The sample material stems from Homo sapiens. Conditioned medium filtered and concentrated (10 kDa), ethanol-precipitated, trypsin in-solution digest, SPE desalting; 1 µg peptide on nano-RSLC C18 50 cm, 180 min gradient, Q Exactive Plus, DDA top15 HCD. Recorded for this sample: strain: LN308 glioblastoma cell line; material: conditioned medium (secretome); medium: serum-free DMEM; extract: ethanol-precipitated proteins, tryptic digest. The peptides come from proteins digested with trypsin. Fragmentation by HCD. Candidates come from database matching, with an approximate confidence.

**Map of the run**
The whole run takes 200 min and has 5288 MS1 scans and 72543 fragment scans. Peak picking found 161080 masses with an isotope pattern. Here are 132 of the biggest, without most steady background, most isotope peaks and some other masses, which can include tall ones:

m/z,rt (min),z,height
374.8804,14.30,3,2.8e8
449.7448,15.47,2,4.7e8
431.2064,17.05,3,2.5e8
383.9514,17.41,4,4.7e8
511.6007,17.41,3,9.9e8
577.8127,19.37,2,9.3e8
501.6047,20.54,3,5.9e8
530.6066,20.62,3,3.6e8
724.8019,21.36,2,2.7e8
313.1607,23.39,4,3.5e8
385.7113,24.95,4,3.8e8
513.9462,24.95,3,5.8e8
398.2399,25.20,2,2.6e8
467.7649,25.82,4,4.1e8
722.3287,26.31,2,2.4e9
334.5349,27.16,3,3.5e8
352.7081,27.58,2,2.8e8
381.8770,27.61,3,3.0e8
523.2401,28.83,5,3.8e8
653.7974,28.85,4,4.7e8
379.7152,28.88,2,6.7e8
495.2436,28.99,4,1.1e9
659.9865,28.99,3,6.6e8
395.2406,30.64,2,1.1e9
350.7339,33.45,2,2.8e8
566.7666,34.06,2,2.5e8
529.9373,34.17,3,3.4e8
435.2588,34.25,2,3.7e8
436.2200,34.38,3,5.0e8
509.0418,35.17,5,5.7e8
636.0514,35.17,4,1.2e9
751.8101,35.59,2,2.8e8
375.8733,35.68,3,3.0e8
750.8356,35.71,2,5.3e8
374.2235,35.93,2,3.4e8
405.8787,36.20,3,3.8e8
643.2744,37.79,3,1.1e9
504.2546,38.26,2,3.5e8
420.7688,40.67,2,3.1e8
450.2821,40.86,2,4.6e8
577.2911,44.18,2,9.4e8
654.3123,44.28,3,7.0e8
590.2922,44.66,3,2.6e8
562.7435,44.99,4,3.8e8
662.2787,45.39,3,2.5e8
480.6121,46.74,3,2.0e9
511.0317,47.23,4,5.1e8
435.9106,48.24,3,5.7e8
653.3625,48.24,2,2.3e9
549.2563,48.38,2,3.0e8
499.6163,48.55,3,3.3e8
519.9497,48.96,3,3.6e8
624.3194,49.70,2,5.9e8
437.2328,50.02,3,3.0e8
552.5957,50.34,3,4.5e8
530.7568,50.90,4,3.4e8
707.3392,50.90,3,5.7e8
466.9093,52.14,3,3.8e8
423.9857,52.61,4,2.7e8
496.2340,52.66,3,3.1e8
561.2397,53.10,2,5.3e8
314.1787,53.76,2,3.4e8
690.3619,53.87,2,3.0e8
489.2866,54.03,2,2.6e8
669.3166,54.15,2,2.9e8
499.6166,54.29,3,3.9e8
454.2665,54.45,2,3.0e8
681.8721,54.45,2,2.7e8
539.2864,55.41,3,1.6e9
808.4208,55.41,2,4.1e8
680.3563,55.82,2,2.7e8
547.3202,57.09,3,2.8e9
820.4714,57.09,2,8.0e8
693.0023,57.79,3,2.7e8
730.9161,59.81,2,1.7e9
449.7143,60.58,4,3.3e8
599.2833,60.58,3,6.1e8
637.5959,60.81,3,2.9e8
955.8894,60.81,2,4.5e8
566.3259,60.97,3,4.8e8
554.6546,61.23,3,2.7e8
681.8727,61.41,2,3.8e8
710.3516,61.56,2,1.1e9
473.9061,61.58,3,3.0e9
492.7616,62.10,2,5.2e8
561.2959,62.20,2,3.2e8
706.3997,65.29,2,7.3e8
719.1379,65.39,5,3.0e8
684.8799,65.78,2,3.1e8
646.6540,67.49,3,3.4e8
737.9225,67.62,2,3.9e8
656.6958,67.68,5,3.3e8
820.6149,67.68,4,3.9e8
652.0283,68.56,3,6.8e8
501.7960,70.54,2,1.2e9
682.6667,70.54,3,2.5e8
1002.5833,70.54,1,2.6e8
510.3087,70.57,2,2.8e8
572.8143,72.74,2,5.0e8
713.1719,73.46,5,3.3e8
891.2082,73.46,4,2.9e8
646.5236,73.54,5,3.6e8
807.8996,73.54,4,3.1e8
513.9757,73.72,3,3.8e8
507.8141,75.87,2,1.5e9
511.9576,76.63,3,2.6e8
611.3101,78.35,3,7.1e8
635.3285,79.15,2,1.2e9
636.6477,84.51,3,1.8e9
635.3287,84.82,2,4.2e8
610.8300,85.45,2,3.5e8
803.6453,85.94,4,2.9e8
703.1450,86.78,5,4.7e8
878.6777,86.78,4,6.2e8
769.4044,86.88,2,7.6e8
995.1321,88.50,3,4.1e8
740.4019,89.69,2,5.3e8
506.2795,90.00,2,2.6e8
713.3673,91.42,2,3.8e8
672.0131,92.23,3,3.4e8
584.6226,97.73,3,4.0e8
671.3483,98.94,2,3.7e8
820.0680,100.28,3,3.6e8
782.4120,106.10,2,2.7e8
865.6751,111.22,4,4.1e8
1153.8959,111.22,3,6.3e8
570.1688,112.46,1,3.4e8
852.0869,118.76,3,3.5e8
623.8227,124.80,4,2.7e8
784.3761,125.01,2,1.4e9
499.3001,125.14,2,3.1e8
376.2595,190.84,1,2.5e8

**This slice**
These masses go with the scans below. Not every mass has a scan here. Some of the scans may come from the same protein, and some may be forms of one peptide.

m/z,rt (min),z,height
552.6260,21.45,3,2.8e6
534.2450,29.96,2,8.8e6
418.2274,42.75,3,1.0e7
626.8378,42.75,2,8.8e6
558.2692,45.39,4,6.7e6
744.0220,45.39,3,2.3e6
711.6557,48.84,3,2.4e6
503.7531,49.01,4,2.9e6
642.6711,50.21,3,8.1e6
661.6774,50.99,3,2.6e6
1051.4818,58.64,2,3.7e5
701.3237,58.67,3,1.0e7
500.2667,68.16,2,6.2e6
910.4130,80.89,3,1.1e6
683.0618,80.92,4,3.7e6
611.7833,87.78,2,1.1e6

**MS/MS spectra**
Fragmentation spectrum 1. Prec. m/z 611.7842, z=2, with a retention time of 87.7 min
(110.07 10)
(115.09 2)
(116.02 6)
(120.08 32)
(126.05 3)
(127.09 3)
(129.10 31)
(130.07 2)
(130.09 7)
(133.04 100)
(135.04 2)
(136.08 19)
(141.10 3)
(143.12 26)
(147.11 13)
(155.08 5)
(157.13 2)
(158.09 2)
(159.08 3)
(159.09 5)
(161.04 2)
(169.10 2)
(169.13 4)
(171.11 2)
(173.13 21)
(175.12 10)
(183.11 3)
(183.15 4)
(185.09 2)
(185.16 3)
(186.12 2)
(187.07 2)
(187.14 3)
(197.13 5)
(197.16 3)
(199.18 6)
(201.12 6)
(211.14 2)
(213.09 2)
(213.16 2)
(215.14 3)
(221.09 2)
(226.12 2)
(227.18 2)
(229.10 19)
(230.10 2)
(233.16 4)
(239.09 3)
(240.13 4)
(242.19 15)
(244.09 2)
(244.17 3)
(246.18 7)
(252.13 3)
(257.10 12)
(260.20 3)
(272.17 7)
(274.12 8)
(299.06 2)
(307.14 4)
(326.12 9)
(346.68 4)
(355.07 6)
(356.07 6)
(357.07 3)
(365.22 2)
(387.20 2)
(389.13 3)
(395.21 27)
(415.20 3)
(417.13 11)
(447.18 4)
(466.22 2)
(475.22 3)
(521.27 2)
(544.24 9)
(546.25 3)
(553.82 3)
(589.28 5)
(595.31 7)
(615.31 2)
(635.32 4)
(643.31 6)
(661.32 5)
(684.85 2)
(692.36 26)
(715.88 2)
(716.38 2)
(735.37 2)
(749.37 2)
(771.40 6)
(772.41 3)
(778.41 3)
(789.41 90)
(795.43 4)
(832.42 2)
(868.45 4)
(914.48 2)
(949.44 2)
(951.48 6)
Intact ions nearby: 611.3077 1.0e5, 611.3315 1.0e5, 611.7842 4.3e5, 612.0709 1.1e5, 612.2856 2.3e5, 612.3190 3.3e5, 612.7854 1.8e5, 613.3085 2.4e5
What it could be:
#1 C[Carbamidomethyl]IC[Carbamidomethyl]PPGYEVK | confident
Fragment annotation: 127.09 -> int(PG-28), 129.10 -> y1-18, 130.09 -> y1-17, 133.04 -> a1, 136.08 -> Imm-Y, 147.11 -> y1, 155.08 -> int(PG), 221.09 -> int(GY), 246.18 -> y2, 252.13 -> int(PPG), 274.12 -> b2, 346.68 -> y6^2, 395.21 -> y7^2, 415.20 -> int(PPGY), 447.18 -> int(PGYE), 466.22 -> y8-18^2, 475.22 -> y8^2, 544.24 -> int(PPGYE), 546.25 -> int(PGYEV), 595.31 -> y5, 643.31 -> int(PPGYEV), 692.36 -> y6, 771.40 -> y7-18, 789.41 -> y7, 949.44 -> y8

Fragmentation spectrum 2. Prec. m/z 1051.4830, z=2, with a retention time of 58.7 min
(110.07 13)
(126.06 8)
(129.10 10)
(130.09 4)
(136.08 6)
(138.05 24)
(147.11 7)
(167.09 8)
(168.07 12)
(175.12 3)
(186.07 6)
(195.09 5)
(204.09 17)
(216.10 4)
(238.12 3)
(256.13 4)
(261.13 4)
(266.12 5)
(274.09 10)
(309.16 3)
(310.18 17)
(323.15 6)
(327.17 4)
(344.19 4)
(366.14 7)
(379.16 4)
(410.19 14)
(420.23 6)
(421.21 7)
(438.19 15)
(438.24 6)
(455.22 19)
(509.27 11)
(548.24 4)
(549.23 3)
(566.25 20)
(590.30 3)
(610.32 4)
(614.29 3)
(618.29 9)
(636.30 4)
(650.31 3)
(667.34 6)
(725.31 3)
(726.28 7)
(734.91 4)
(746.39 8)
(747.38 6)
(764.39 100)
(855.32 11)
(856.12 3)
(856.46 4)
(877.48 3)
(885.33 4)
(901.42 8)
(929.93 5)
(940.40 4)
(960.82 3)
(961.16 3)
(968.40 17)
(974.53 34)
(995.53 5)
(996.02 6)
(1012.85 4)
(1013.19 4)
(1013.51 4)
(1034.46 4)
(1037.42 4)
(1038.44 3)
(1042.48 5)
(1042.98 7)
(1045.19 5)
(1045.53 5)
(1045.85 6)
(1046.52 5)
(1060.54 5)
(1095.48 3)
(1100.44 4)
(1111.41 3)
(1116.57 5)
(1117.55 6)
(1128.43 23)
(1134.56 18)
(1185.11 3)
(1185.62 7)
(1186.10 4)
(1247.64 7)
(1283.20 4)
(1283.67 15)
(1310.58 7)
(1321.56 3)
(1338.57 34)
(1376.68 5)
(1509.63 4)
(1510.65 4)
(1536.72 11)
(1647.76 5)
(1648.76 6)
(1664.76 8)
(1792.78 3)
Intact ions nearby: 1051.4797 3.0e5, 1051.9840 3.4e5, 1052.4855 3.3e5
What it could be:
#1 GWGHQC[Carbamidomethyl]ELC[Carbamidomethyl]PLPGTAQYK | confident
Fragment annotation: 110.07 -> Imm-H, 129.10 -> y1-18, 130.09 -> y1-17, 136.08 -> Imm-Y, 147.11 -> y1, 167.09 -> int(GH-28), 195.09 -> int(GH), 238.12 -> int(PGT-18), 256.13 -> int(PGT), 266.12 -> int(HQ), 310.18 -> y2, 323.15 -> int(GHQ), 327.17 -> int(PGTA), 410.19 -> a4, 421.21 -> y3-17, 438.19 -> b4, 438.24 -> y3, 455.22 -> int(PGTAQ), 509.27 -> y4, 548.24 -> b5-18, 549.23 -> b5-17, 566.25 -> b5, 610.32 -> y5, 618.29 -> int(PGTAQY), 650.31 -> y6-17, 667.34 -> y6, 726.28 -> b6, 746.39 -> y7-18, 764.39 -> y7, 855.32 -> b7, 877.48 -> y8, 901.42 -> y15^2, 929.93 -> y16^2, 940.40 -> a8, 968.40 -> b8, 974.53 -> y9, 1042.48 -> parent-18^2, 1042.98 -> parent-17^2, 1100.44 -> a9, 1111.41 -> b9-17, 1128.43 -> b9, 1134.56 -> y10, 1247.64 -> y11, 1310.58 -> a11, 1321.56 -> b11-17, 1338.57 -> b11, 1376.68 -> y12, 1536.72 -> y13, 1647.76 -> y14-17, 1648.76 -> y14-17 13C, 1792.78 -> b16

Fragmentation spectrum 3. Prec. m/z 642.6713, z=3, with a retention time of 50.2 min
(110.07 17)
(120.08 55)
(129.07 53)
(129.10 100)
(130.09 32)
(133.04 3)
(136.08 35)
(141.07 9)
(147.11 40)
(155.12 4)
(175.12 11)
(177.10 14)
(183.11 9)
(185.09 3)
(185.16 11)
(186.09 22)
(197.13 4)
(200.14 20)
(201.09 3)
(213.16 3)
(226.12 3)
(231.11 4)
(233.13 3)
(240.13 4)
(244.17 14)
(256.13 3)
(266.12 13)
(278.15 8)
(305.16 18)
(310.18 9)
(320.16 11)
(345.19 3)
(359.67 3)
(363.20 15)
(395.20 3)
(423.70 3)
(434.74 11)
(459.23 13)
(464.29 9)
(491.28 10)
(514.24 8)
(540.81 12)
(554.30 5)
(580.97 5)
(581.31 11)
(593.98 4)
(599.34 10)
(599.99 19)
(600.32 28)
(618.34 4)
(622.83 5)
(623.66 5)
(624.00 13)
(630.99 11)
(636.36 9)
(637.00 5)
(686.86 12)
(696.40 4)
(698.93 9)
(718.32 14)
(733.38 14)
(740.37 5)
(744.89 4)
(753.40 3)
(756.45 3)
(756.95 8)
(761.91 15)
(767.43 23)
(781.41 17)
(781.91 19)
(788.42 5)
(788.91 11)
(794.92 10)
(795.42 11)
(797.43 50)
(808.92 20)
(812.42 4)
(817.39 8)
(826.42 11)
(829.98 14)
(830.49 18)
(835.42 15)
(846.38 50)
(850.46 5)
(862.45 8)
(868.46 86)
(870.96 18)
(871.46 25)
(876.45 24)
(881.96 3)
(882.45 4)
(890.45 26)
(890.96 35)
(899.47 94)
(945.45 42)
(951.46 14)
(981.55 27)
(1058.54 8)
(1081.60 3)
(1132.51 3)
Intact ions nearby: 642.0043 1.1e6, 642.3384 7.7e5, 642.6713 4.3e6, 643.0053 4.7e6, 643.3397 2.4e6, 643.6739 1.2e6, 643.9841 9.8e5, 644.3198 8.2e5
What it could be:
#1 GAGFANRGDVLTGRPFYK | confident
Fragment annotation: 120.08 -> Imm-F, 129.07 -> b2, 129.10 -> y1-18, 130.09 -> y1-17, 136.08 -> Imm-Y, 147.11 -> y1, 185.16 -> int(VL-28), 186.09 -> b3, 213.16 -> int(VL), 310.18 -> y2, 423.70 -> b9^2, 434.74 -> y7^2, 491.28 -> y8^2, 540.81 -> y9^2, 599.99 -> y16^3, 600.32 -> y16^3 13C, 623.66 -> y17^3, 637.00 -> parent-17^3, 686.86 -> b14^2, 753.40 -> y13-17^2, 761.91 -> y13^2, 767.43 -> y6, 788.42 -> y14-18^2, 788.91 -> y14-17^2, 797.43 -> y14^2, 808.92 -> b16^2, 846.38 -> b9, 850.46 -> y7-18, 862.45 -> y15-17^2, 868.46 -> y7, 870.96 -> y15^2, 871.46 -> y15^2 13C, 890.45 -> b17^2, 890.96 -> y16-17^2, 899.47 -> y16^2, 945.45 -> b10, 981.55 -> y8, 1058.54 -> b11

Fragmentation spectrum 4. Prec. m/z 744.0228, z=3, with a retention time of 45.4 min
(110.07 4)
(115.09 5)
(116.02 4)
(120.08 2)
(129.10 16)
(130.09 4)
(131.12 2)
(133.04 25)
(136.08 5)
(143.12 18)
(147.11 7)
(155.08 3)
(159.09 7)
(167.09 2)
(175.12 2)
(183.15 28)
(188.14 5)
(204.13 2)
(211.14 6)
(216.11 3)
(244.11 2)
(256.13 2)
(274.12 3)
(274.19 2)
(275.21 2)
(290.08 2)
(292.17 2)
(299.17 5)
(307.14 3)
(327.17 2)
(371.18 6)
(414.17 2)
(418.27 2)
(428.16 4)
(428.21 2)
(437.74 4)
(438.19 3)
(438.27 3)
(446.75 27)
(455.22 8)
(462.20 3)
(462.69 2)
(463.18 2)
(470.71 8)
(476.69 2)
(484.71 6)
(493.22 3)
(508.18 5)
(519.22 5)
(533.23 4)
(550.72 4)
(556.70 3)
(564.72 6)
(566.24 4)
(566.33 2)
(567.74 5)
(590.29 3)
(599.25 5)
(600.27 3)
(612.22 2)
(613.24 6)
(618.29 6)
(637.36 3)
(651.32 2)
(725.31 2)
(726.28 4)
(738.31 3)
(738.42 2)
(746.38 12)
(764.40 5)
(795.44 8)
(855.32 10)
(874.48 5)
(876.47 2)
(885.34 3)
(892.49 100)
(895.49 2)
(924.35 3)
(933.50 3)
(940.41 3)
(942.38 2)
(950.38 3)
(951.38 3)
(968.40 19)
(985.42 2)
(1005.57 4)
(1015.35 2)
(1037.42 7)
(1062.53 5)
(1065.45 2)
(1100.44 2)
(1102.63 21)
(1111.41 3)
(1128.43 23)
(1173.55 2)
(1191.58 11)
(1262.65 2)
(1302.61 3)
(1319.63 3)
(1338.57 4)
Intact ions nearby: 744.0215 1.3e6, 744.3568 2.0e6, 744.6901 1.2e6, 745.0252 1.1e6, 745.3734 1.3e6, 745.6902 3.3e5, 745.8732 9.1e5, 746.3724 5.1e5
Against scan 2, the neutral mass is about 128.10 Da heavier. Recurring here: that scan's b4, b5, b6, b7, b8, b9, b11 and y1. Shifted by that mass: that scan's y2 to 438.27 (y3 here), y3 to 566.33 (y4 here), y4 to 637.36 (y5 here), y5 to 738.42 (y6 here), y6 to 795.44 (y7 here).
What it could be:
#1 GWGHQC[Carbamidomethyl]ELC[Carbamidomethyl]PLPGTAQYKK | confident
Fragment annotation: 110.07 -> Imm-H, 129.10 -> y1-18, 130.09 -> y1-17, 133.04 -> Imm-C(cam), 136.08 -> Imm-Y, 147.11 -> y1, 155.08 -> int(PG), 159.09 -> Imm-W, 183.15 -> int(PL-28), 211.14 -> int(PL), 216.11 -> a2, 244.11 -> b2, 256.13 -> int(PGT), 274.12 -> int(LC[Carbamidomethyl]), 275.21 -> y2, 290.08 -> int(C[Carbamidomethyl]E), 292.17 -> int(YK), 327.17 -> int(PGTA), 371.18 -> int(LC[Carbamidomethyl]P), 428.16 -> b7^2, 437.74 -> y8-18^2, 438.19 -> b4, 438.27 -> y3, 446.75 -> y8^2, 455.22 -> int(PGTAQ), 484.71 -> b8^2, 564.72 -> b9^2, 566.24 -> b5, 566.33 -> y4, 613.24 -> b10^2, 618.29 -> int(PGTAQY), 637.36 -> y5, 726.28 -> b6, 738.31 -> b13-17^2, 738.42 -> y6, 795.44 -> y7, 855.32 -> b7, 874.48 -> y8-18, 892.49 -> y8, 940.41 -> a8, 950.38 -> b8-18, 951.38 -> b8-17, 968.40 -> b8, 1005.57 -> y9, 1100.44 -> a9, 1102.63 -> y10, 1111.41 -> b9-17, 1128.43 -> b9, 1262.65 -> y11, 1338.57 -> b11

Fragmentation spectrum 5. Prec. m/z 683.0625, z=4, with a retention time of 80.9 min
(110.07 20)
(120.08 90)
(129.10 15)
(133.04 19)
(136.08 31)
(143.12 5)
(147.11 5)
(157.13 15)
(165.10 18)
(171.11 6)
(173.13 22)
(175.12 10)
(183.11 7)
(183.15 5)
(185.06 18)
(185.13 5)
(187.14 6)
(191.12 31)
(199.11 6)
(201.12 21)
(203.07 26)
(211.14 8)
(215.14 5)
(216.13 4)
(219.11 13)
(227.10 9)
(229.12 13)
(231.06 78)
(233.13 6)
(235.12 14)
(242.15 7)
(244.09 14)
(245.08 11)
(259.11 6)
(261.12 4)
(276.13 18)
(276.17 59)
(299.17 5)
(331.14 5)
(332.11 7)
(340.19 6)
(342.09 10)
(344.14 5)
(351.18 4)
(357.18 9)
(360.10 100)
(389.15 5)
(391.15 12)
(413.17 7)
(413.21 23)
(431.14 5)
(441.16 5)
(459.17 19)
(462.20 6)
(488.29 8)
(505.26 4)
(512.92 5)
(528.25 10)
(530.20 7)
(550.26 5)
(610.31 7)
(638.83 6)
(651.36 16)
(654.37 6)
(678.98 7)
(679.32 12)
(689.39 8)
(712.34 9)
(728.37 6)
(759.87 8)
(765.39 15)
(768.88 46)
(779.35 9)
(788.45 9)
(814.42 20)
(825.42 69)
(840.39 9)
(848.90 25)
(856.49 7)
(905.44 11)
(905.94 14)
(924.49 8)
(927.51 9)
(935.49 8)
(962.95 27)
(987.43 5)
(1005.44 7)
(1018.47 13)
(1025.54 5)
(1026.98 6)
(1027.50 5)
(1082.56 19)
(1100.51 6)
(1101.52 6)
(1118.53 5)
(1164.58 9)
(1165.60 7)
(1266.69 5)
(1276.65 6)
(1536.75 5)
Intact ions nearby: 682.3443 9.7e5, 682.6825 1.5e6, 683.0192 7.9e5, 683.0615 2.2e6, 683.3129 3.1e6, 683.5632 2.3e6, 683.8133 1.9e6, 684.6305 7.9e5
What it could be:
#1 DDEVAFQDLC[Carbamidomethyl]PYGHGTVPSLHDTR | confident
Fragment annotation: 110.07 -> Imm-H, 120.08 -> Imm-F, 133.04 -> Imm-C(cam), 136.08 -> Imm-Y, 143.12 -> int(VA-28), 171.11 -> int(VA), 173.13 -> int(TV-28), 175.12 -> y1, 183.11 -> int(TV-18), 191.12 -> int(AF-28), 201.12 -> int(TV), 203.07 -> a2, 219.11 -> int(AF), 229.12 -> int(EV), 231.06 -> b2, 233.13 -> int(PY-28), 244.09 -> int(QD), 245.08 -> int(DE), 261.12 -> int(PY), 276.13 -> int(FQ), 276.17 -> y2, 332.11 -> a3, 342.09 -> b3-18, 344.14 -> int(DEV), 357.18 -> int(QDL), 360.10 -> b3, 389.15 -> int(DLC[Carbamidomethyl]), 413.21 -> y7^2, 441.16 -> b4-18, 459.17 -> b4, 462.20 -> int(AFQD), 512.92 -> y14^3, 528.25 -> y4, 550.26 -> int(PSLHD), 610.31 -> y11^2, 638.83 -> y12^2, 728.37 -> y6, 759.87 -> y14-18^2, 768.88 -> y14^2, 825.42 -> y7, 840.39 -> y15-17^2, 848.90 -> y15^2, 905.44 -> y16^2, 905.94 -> y16^2 13C, 924.49 -> y8, 962.95 -> y17^2, 1018.47 -> y18-17^2, 1025.54 -> y9, 1026.98 -> y18^2, 1082.56 -> y10, 1100.51 -> y19^2, 1276.65 -> y12, 1536.75 -> y14

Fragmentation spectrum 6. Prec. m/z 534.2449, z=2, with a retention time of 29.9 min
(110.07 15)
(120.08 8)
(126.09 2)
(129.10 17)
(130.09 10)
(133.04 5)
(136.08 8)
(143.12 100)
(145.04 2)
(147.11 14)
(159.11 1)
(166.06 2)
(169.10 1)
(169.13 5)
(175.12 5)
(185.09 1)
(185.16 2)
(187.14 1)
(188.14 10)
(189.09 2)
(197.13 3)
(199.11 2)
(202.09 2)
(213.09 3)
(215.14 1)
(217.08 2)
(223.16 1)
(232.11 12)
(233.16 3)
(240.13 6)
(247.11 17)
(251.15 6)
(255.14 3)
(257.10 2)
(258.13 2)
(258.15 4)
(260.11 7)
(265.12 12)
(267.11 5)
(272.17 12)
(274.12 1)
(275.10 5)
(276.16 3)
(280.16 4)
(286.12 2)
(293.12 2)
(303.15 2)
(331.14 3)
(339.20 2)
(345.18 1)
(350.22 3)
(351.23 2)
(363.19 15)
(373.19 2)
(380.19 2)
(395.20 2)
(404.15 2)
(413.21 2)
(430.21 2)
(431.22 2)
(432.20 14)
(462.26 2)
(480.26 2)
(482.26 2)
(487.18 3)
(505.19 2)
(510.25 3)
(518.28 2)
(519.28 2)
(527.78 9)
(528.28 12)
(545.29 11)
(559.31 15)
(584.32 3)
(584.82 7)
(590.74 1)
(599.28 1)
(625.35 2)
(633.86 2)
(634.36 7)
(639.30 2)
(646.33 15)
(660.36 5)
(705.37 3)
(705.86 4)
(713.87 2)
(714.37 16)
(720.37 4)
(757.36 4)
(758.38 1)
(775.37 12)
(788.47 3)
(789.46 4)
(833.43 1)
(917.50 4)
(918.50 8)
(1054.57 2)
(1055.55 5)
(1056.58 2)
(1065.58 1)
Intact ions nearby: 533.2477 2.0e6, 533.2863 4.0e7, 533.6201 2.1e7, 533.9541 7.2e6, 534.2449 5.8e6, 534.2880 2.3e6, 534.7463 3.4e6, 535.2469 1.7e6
What it could be:
#1 EYETLC[Carbamidomethyl]PR | confident
Fragment annotation: 133.04 -> Imm-C(cam), 136.08 -> Imm-Y, 175.12 -> y1, 255.14 -> y2-17, 265.12 -> a2, 272.17 -> y2, 275.10 -> b2-18, 293.12 -> b2, 404.15 -> b3-18, 432.20 -> y3, 505.19 -> b4-18, 545.29 -> y4, 646.33 -> y5, 757.36 -> y6-18, 775.37 -> y6

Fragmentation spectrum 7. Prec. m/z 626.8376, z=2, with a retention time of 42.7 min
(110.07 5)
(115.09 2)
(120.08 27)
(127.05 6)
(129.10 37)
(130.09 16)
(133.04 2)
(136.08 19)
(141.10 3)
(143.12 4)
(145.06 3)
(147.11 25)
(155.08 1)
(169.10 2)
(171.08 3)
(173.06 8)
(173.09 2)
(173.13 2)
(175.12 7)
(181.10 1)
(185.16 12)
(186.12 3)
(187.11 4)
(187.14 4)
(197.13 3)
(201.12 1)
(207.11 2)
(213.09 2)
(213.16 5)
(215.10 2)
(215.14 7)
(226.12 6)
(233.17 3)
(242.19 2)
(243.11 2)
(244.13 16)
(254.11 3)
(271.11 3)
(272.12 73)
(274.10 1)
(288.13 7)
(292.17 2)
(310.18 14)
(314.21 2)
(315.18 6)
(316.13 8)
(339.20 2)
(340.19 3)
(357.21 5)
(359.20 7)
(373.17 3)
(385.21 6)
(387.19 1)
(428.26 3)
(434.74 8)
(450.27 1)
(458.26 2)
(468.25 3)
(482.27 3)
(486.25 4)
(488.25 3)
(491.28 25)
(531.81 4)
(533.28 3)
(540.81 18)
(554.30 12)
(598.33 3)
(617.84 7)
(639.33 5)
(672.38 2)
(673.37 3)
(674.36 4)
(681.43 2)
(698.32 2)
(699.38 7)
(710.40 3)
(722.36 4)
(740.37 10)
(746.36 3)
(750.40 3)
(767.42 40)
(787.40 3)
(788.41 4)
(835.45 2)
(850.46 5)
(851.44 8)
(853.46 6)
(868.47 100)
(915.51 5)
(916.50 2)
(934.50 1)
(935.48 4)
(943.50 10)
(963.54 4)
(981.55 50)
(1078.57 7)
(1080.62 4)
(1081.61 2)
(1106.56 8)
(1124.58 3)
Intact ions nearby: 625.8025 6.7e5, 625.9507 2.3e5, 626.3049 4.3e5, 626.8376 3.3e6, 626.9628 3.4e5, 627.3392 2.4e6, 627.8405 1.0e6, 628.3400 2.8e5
Against scan 3, this peptide measures about 673.33 Da lighter. Recurring here: scan 3's y1, y2, y6, y7, y7^2, y8, y8^2 and y9^2. Moved by the same mass: scan 3's b9 to 173.06 (b2 here), b10 to 272.12 (b3 here), b11 to 385.21 (b4 here).
What it could be:
#1 GDVLTGRPFYK | confident
Fragment annotation: 120.08 -> Imm-F, 129.10 -> y1-18, 130.09 -> y1-17, 136.08 -> Imm-Y, 145.06 -> a2, 147.11 -> y1, 173.06 -> b2, 185.16 -> int(VL-28), 187.11 -> int(DV-28), 187.14 -> int(LT-28), 197.13 -> int(LT-18), 213.16 -> int(VL), 215.10 -> int(DV), 215.14 -> int(LT), 244.13 -> a3, 254.11 -> b3-18, 272.12 -> b3, 292.17 -> y2-18, 310.18 -> y2, 314.21 -> int(VLT), 315.18 -> int(TGR), 357.21 -> a4, 385.21 -> b4, 428.26 -> int(LTGR), 434.74 -> y7^2, 468.25 -> b5-18, 482.27 -> y8-18^2, 486.25 -> b5, 491.28 -> y8^2, 531.81 -> y9-18^2, 540.81 -> y9^2, 554.30 -> y4, 598.33 -> y10^2, 617.84 -> parent-18^2, 699.38 -> b7, 710.40 -> y5, 750.40 -> y6-17, 767.42 -> y6, 850.46 -> y7-18, 851.44 -> y7-17, 868.47 -> y7, 915.51 -> a9, 943.50 -> b9, 963.54 -> y8-18, 981.55 -> y8, 1078.57 -> a10, 1080.62 -> y9, 1106.56 -> b10

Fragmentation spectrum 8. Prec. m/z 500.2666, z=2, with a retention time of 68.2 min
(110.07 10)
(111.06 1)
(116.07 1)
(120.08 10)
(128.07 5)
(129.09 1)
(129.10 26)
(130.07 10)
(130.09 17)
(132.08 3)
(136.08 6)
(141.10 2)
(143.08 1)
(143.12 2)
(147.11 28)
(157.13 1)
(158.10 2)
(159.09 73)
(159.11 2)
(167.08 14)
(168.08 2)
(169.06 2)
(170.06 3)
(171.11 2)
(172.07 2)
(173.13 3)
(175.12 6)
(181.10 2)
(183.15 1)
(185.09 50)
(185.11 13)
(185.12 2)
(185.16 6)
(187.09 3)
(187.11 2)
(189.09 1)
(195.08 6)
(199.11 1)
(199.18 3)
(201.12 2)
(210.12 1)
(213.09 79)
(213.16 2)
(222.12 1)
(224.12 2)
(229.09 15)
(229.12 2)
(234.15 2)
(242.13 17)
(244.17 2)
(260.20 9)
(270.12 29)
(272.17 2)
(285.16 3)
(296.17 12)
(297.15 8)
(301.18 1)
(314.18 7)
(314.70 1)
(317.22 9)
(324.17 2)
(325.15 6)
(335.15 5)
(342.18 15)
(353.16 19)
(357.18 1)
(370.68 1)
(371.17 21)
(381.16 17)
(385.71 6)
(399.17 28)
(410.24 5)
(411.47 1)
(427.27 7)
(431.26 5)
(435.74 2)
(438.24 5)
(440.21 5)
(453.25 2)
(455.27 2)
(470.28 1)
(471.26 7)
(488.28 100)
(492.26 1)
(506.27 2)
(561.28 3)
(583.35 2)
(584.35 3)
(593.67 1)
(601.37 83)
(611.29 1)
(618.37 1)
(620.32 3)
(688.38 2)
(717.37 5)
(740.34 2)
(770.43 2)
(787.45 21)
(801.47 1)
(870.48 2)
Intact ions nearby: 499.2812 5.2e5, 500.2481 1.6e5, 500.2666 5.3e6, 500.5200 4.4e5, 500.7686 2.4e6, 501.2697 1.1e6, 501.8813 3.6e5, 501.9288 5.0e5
What it could be: not identified

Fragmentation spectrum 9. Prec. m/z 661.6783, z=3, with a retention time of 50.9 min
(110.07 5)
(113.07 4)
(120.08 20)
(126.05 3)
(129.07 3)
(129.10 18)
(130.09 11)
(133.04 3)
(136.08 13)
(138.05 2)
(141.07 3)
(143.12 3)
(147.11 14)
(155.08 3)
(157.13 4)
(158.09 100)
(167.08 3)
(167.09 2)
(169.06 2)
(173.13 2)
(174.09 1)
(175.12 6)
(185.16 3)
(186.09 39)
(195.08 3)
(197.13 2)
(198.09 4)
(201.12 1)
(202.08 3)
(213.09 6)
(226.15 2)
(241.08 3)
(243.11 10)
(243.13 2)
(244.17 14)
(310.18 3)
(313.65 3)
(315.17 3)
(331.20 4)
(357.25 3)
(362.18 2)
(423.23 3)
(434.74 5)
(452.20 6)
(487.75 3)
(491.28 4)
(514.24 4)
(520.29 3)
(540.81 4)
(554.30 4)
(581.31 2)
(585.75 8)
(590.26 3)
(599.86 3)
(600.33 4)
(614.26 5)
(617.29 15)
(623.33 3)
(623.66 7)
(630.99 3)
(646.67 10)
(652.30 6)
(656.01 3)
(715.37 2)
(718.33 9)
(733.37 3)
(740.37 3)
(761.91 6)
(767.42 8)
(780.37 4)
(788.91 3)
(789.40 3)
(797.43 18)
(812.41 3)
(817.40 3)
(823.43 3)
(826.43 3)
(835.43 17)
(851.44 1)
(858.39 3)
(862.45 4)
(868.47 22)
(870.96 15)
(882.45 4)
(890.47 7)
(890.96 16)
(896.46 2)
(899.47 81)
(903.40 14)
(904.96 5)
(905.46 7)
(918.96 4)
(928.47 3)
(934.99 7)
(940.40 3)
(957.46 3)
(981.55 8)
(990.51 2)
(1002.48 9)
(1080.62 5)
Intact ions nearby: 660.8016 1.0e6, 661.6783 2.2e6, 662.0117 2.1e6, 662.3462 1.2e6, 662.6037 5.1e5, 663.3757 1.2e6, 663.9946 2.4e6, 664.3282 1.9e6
Against scan 3, the neutral mass is about 57.02 Da heavier. The peaks in common include that scan's y8, y8^2, y9^2, y13^2, y14^2, y15^2, y16^2 and y17^3. Shifted by that mass, divided by the ion's charge: scan 3's b2 to 186.09, b3 to 243.11, b9 to 903.40, b9^2 to 452.20, b10 to 1002.48.
What it could be:
#1 [Carbamidomethyl]-GAGFANRGDVLTGRPFYK | probable
Fragment annotation: 120.08 -> Imm-F, 129.07 -> int(AG), 129.10 -> y1-18, 130.09 -> y1-17, 136.08 -> Imm-Y, 147.11 -> y1, 158.09 -> a2, 186.09 -> b2, 243.11 -> b3, 310.18 -> y2, 434.74 -> y7^2, 452.20 -> b9^2, 491.28 -> y8^2, 540.81 -> y9^2, 554.30 -> y4, 623.66 -> y17^3, 656.01 -> parent-17^3, 715.37 -> b14^2, 761.91 -> y13^2, 767.42 -> y6, 788.91 -> y14-17^2, 797.43 -> y14^2, 851.44 -> y7-17, 862.45 -> y15-17^2, 868.47 -> y7, 870.96 -> y15^2, 890.47 -> y16-18^2, 890.96 -> y16-17^2, 899.47 -> y16^2, 903.40 -> b9, 918.96 -> b17^2, 934.99 -> y17^2, 981.55 -> y8, 1002.48 -> b10, 1080.62 -> y9

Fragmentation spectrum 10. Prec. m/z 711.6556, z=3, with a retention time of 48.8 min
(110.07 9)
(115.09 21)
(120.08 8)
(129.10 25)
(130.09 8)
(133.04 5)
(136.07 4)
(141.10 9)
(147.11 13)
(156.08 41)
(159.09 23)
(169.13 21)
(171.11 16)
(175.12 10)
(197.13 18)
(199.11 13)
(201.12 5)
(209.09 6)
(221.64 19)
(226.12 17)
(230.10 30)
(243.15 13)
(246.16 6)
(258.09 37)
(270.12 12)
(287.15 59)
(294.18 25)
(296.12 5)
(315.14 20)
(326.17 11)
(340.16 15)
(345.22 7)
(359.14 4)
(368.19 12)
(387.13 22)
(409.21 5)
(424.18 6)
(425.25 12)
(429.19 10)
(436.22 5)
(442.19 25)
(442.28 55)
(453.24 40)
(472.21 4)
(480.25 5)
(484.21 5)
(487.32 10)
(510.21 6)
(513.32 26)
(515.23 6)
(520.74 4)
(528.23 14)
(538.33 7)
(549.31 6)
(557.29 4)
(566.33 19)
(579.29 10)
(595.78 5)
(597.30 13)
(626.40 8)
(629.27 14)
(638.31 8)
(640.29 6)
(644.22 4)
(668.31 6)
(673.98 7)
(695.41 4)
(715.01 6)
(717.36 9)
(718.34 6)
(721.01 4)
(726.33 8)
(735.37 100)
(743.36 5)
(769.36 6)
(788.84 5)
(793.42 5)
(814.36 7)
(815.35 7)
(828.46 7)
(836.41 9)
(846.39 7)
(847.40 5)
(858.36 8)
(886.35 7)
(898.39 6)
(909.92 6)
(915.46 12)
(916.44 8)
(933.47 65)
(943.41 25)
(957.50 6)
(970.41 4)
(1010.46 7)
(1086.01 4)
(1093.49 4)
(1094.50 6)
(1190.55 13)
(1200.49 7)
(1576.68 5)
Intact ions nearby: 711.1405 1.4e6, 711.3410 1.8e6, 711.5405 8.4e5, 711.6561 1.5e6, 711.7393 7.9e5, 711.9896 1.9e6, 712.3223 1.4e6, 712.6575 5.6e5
What it could be:
#1 [Carbamidomethyl]-AWNKPC[Carbamidomethyl]EPC[Carbamidomethyl]PTPGTADFK | possible
Fragment annotation: 120.08 -> Imm-F, 129.10 -> y1-18, 130.09 -> y1-17, 133.04 -> Imm-C(cam), 147.11 -> y1, 159.09 -> Imm-W, 287.15 -> a2, 294.18 -> y2, 315.14 -> b2, 359.14 -> int(C[Carbamidomethyl]PT), 368.19 -> y7^2, 387.13 -> int(PC[Carbamidomethyl]E), 409.21 -> y3, 429.19 -> b3, 442.19 -> int(PGTAD), 472.21 -> b7^2, 480.25 -> y4, 515.23 -> int(KPC[Carbamidomethyl]E), 520.74 -> b8^2, 557.29 -> b4, 595.78 -> y11^2, 638.31 -> y6, 644.22 -> int(PC[Carbamidomethyl]EPC[Carbamidomethyl]), 717.36 -> y7-18, 718.34 -> y7-17, 735.37 -> y7, 788.84 -> y14^2, 814.36 -> b6, 836.41 -> y8, 909.92 -> y16^2, 915.46 -> y9-18, 916.44 -> y9-17, 933.47 -> y9, 943.41 -> b7, 1093.49 -> y10, 1190.55 -> y11, 1200.49 -> b9, 1576.68 -> y14

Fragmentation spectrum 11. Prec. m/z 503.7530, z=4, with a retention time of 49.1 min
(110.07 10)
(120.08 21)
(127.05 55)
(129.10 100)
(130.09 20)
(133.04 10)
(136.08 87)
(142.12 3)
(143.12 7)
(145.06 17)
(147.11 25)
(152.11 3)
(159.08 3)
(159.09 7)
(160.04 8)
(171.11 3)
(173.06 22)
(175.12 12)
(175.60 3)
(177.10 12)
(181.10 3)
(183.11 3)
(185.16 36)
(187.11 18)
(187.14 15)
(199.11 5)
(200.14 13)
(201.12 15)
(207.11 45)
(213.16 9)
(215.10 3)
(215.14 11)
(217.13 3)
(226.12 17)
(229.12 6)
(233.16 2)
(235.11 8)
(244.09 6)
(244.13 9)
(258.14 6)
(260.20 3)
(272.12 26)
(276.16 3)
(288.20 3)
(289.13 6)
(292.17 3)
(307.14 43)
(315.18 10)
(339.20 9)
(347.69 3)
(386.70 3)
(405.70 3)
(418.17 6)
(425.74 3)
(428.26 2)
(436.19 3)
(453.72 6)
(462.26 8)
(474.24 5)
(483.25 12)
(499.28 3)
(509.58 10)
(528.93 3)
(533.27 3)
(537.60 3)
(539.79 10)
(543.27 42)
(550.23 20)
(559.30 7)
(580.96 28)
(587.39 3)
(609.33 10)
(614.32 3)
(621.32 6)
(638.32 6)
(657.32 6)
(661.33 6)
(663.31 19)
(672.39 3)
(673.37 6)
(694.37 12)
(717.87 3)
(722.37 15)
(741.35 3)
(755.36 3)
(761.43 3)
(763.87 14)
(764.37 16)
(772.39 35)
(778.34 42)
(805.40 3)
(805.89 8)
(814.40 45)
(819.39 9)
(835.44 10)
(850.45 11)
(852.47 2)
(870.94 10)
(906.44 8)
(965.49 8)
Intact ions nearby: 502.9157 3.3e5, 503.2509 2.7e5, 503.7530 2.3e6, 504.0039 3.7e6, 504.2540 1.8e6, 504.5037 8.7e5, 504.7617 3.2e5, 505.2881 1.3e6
Relative to scan 7, this peptide measures about 759.32 Da heavier. The peaks in common include that scan's b2, b3 and y1. Moved by the same mass, divided by the ion's charge: that scan's y7^2 to 814.40 (y13^2 here), y8^2 to 870.94 (y14^2 here).
What it could be:
#1 GDVLTGRPFYKDINEC[Carbamidomethyl]K | confident
Fragment annotation: 120.08 -> Imm-F, 129.10 -> y1-18, 130.09 -> y1-17, 133.04 -> Imm-C(cam), 136.08 -> Imm-Y, 145.06 -> a2, 147.11 -> y1, 159.08 -> int(TG), 173.06 -> b2, 185.16 -> int(VL-28), 187.11 -> int(DV-28), 187.14 -> int(LT-28), 201.12 -> int(DI-28), 213.16 -> int(VL), 215.10 -> int(DV), 215.14 -> int(LT), 229.12 -> int(DI), 244.09 -> int(NE), 244.13 -> a3, 272.12 -> b3, 289.13 -> y2-18, 292.17 -> int(YK), 307.14 -> y2, 315.18 -> int(TGR), 418.17 -> y3-18, 428.26 -> int(LTGR), 436.19 -> y3, 453.72 -> y7^2, 509.58 -> y12^3, 550.23 -> y4, 580.96 -> y14^3, 657.32 -> y10^2, 663.31 -> y5, 755.36 -> y12-17^2, 763.87 -> y12^2, 764.37 -> y12^2 13C, 778.34 -> y6, 805.40 -> y13-18^2, 805.89 -> y13-17^2, 814.40 -> y13^2, 870.94 -> y14^2, 906.44 -> y7

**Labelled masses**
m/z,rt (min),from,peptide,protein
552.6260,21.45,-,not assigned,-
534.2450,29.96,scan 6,EYETLC[Carbamidomethyl]PR,FBN2
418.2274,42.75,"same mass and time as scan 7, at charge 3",GDVLTGRPFYK,FBN2
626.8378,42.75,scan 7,GDVLTGRPFYK,FBN2
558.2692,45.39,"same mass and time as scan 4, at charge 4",GWGHQC[Carbamidomethyl]ELC[Carbamidomethyl]PLPGTAQYKK,FBN2
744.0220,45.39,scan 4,GWGHQC[Carbamidomethyl]ELC[Carbamidomethyl]PLPGTAQYKK,FBN2
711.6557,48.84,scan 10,[Carbamidomethyl]-AWNKPC[Carbamidomethyl]EPC[Carbamidomethyl]PTPGTADFK (uncertain),"FBN2, if the peptide is right"
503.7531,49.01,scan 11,GDVLTGRPFYKDINEC[Carbamidomethyl]K,FBN2
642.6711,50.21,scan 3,GAGFANRGDVLTGRPFYK,FBN2
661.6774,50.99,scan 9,[Carbamidomethyl]-GAGFANRGDVLTGRPFYK,FBN2
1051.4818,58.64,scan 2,GWGHQC[Carbamidomethyl]ELC[Carbamidomethyl]PLPGTAQYK,FBN2
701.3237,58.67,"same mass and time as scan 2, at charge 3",GWGHQC[Carbamidomethyl]ELC[Carbamidomethyl]PLPGTAQYK,FBN2
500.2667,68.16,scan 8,not assigned,-
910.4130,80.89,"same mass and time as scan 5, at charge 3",DDEVAFQDLC[Carbamidomethyl]PYGHGTVPSLHDTR,FBN2
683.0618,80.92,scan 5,DDEVAFQDLC[Carbamidomethyl]PYGHGTVPSLHDTR,FBN2
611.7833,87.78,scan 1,C[Carbamidomethyl]IC[Carbamidomethyl]PPGYEVK,FBN2

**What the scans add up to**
- Scans 1, 2, 3, 4, 5, 6, 7, 9 and 11: 8 peptides of Fibrillin-2 (FBN2, P35556). These scans cover residues 1047-1078, 2041-2050, 2146-2169 and 2417-2435 of its 2912 residues. Scan 10 may belong here too.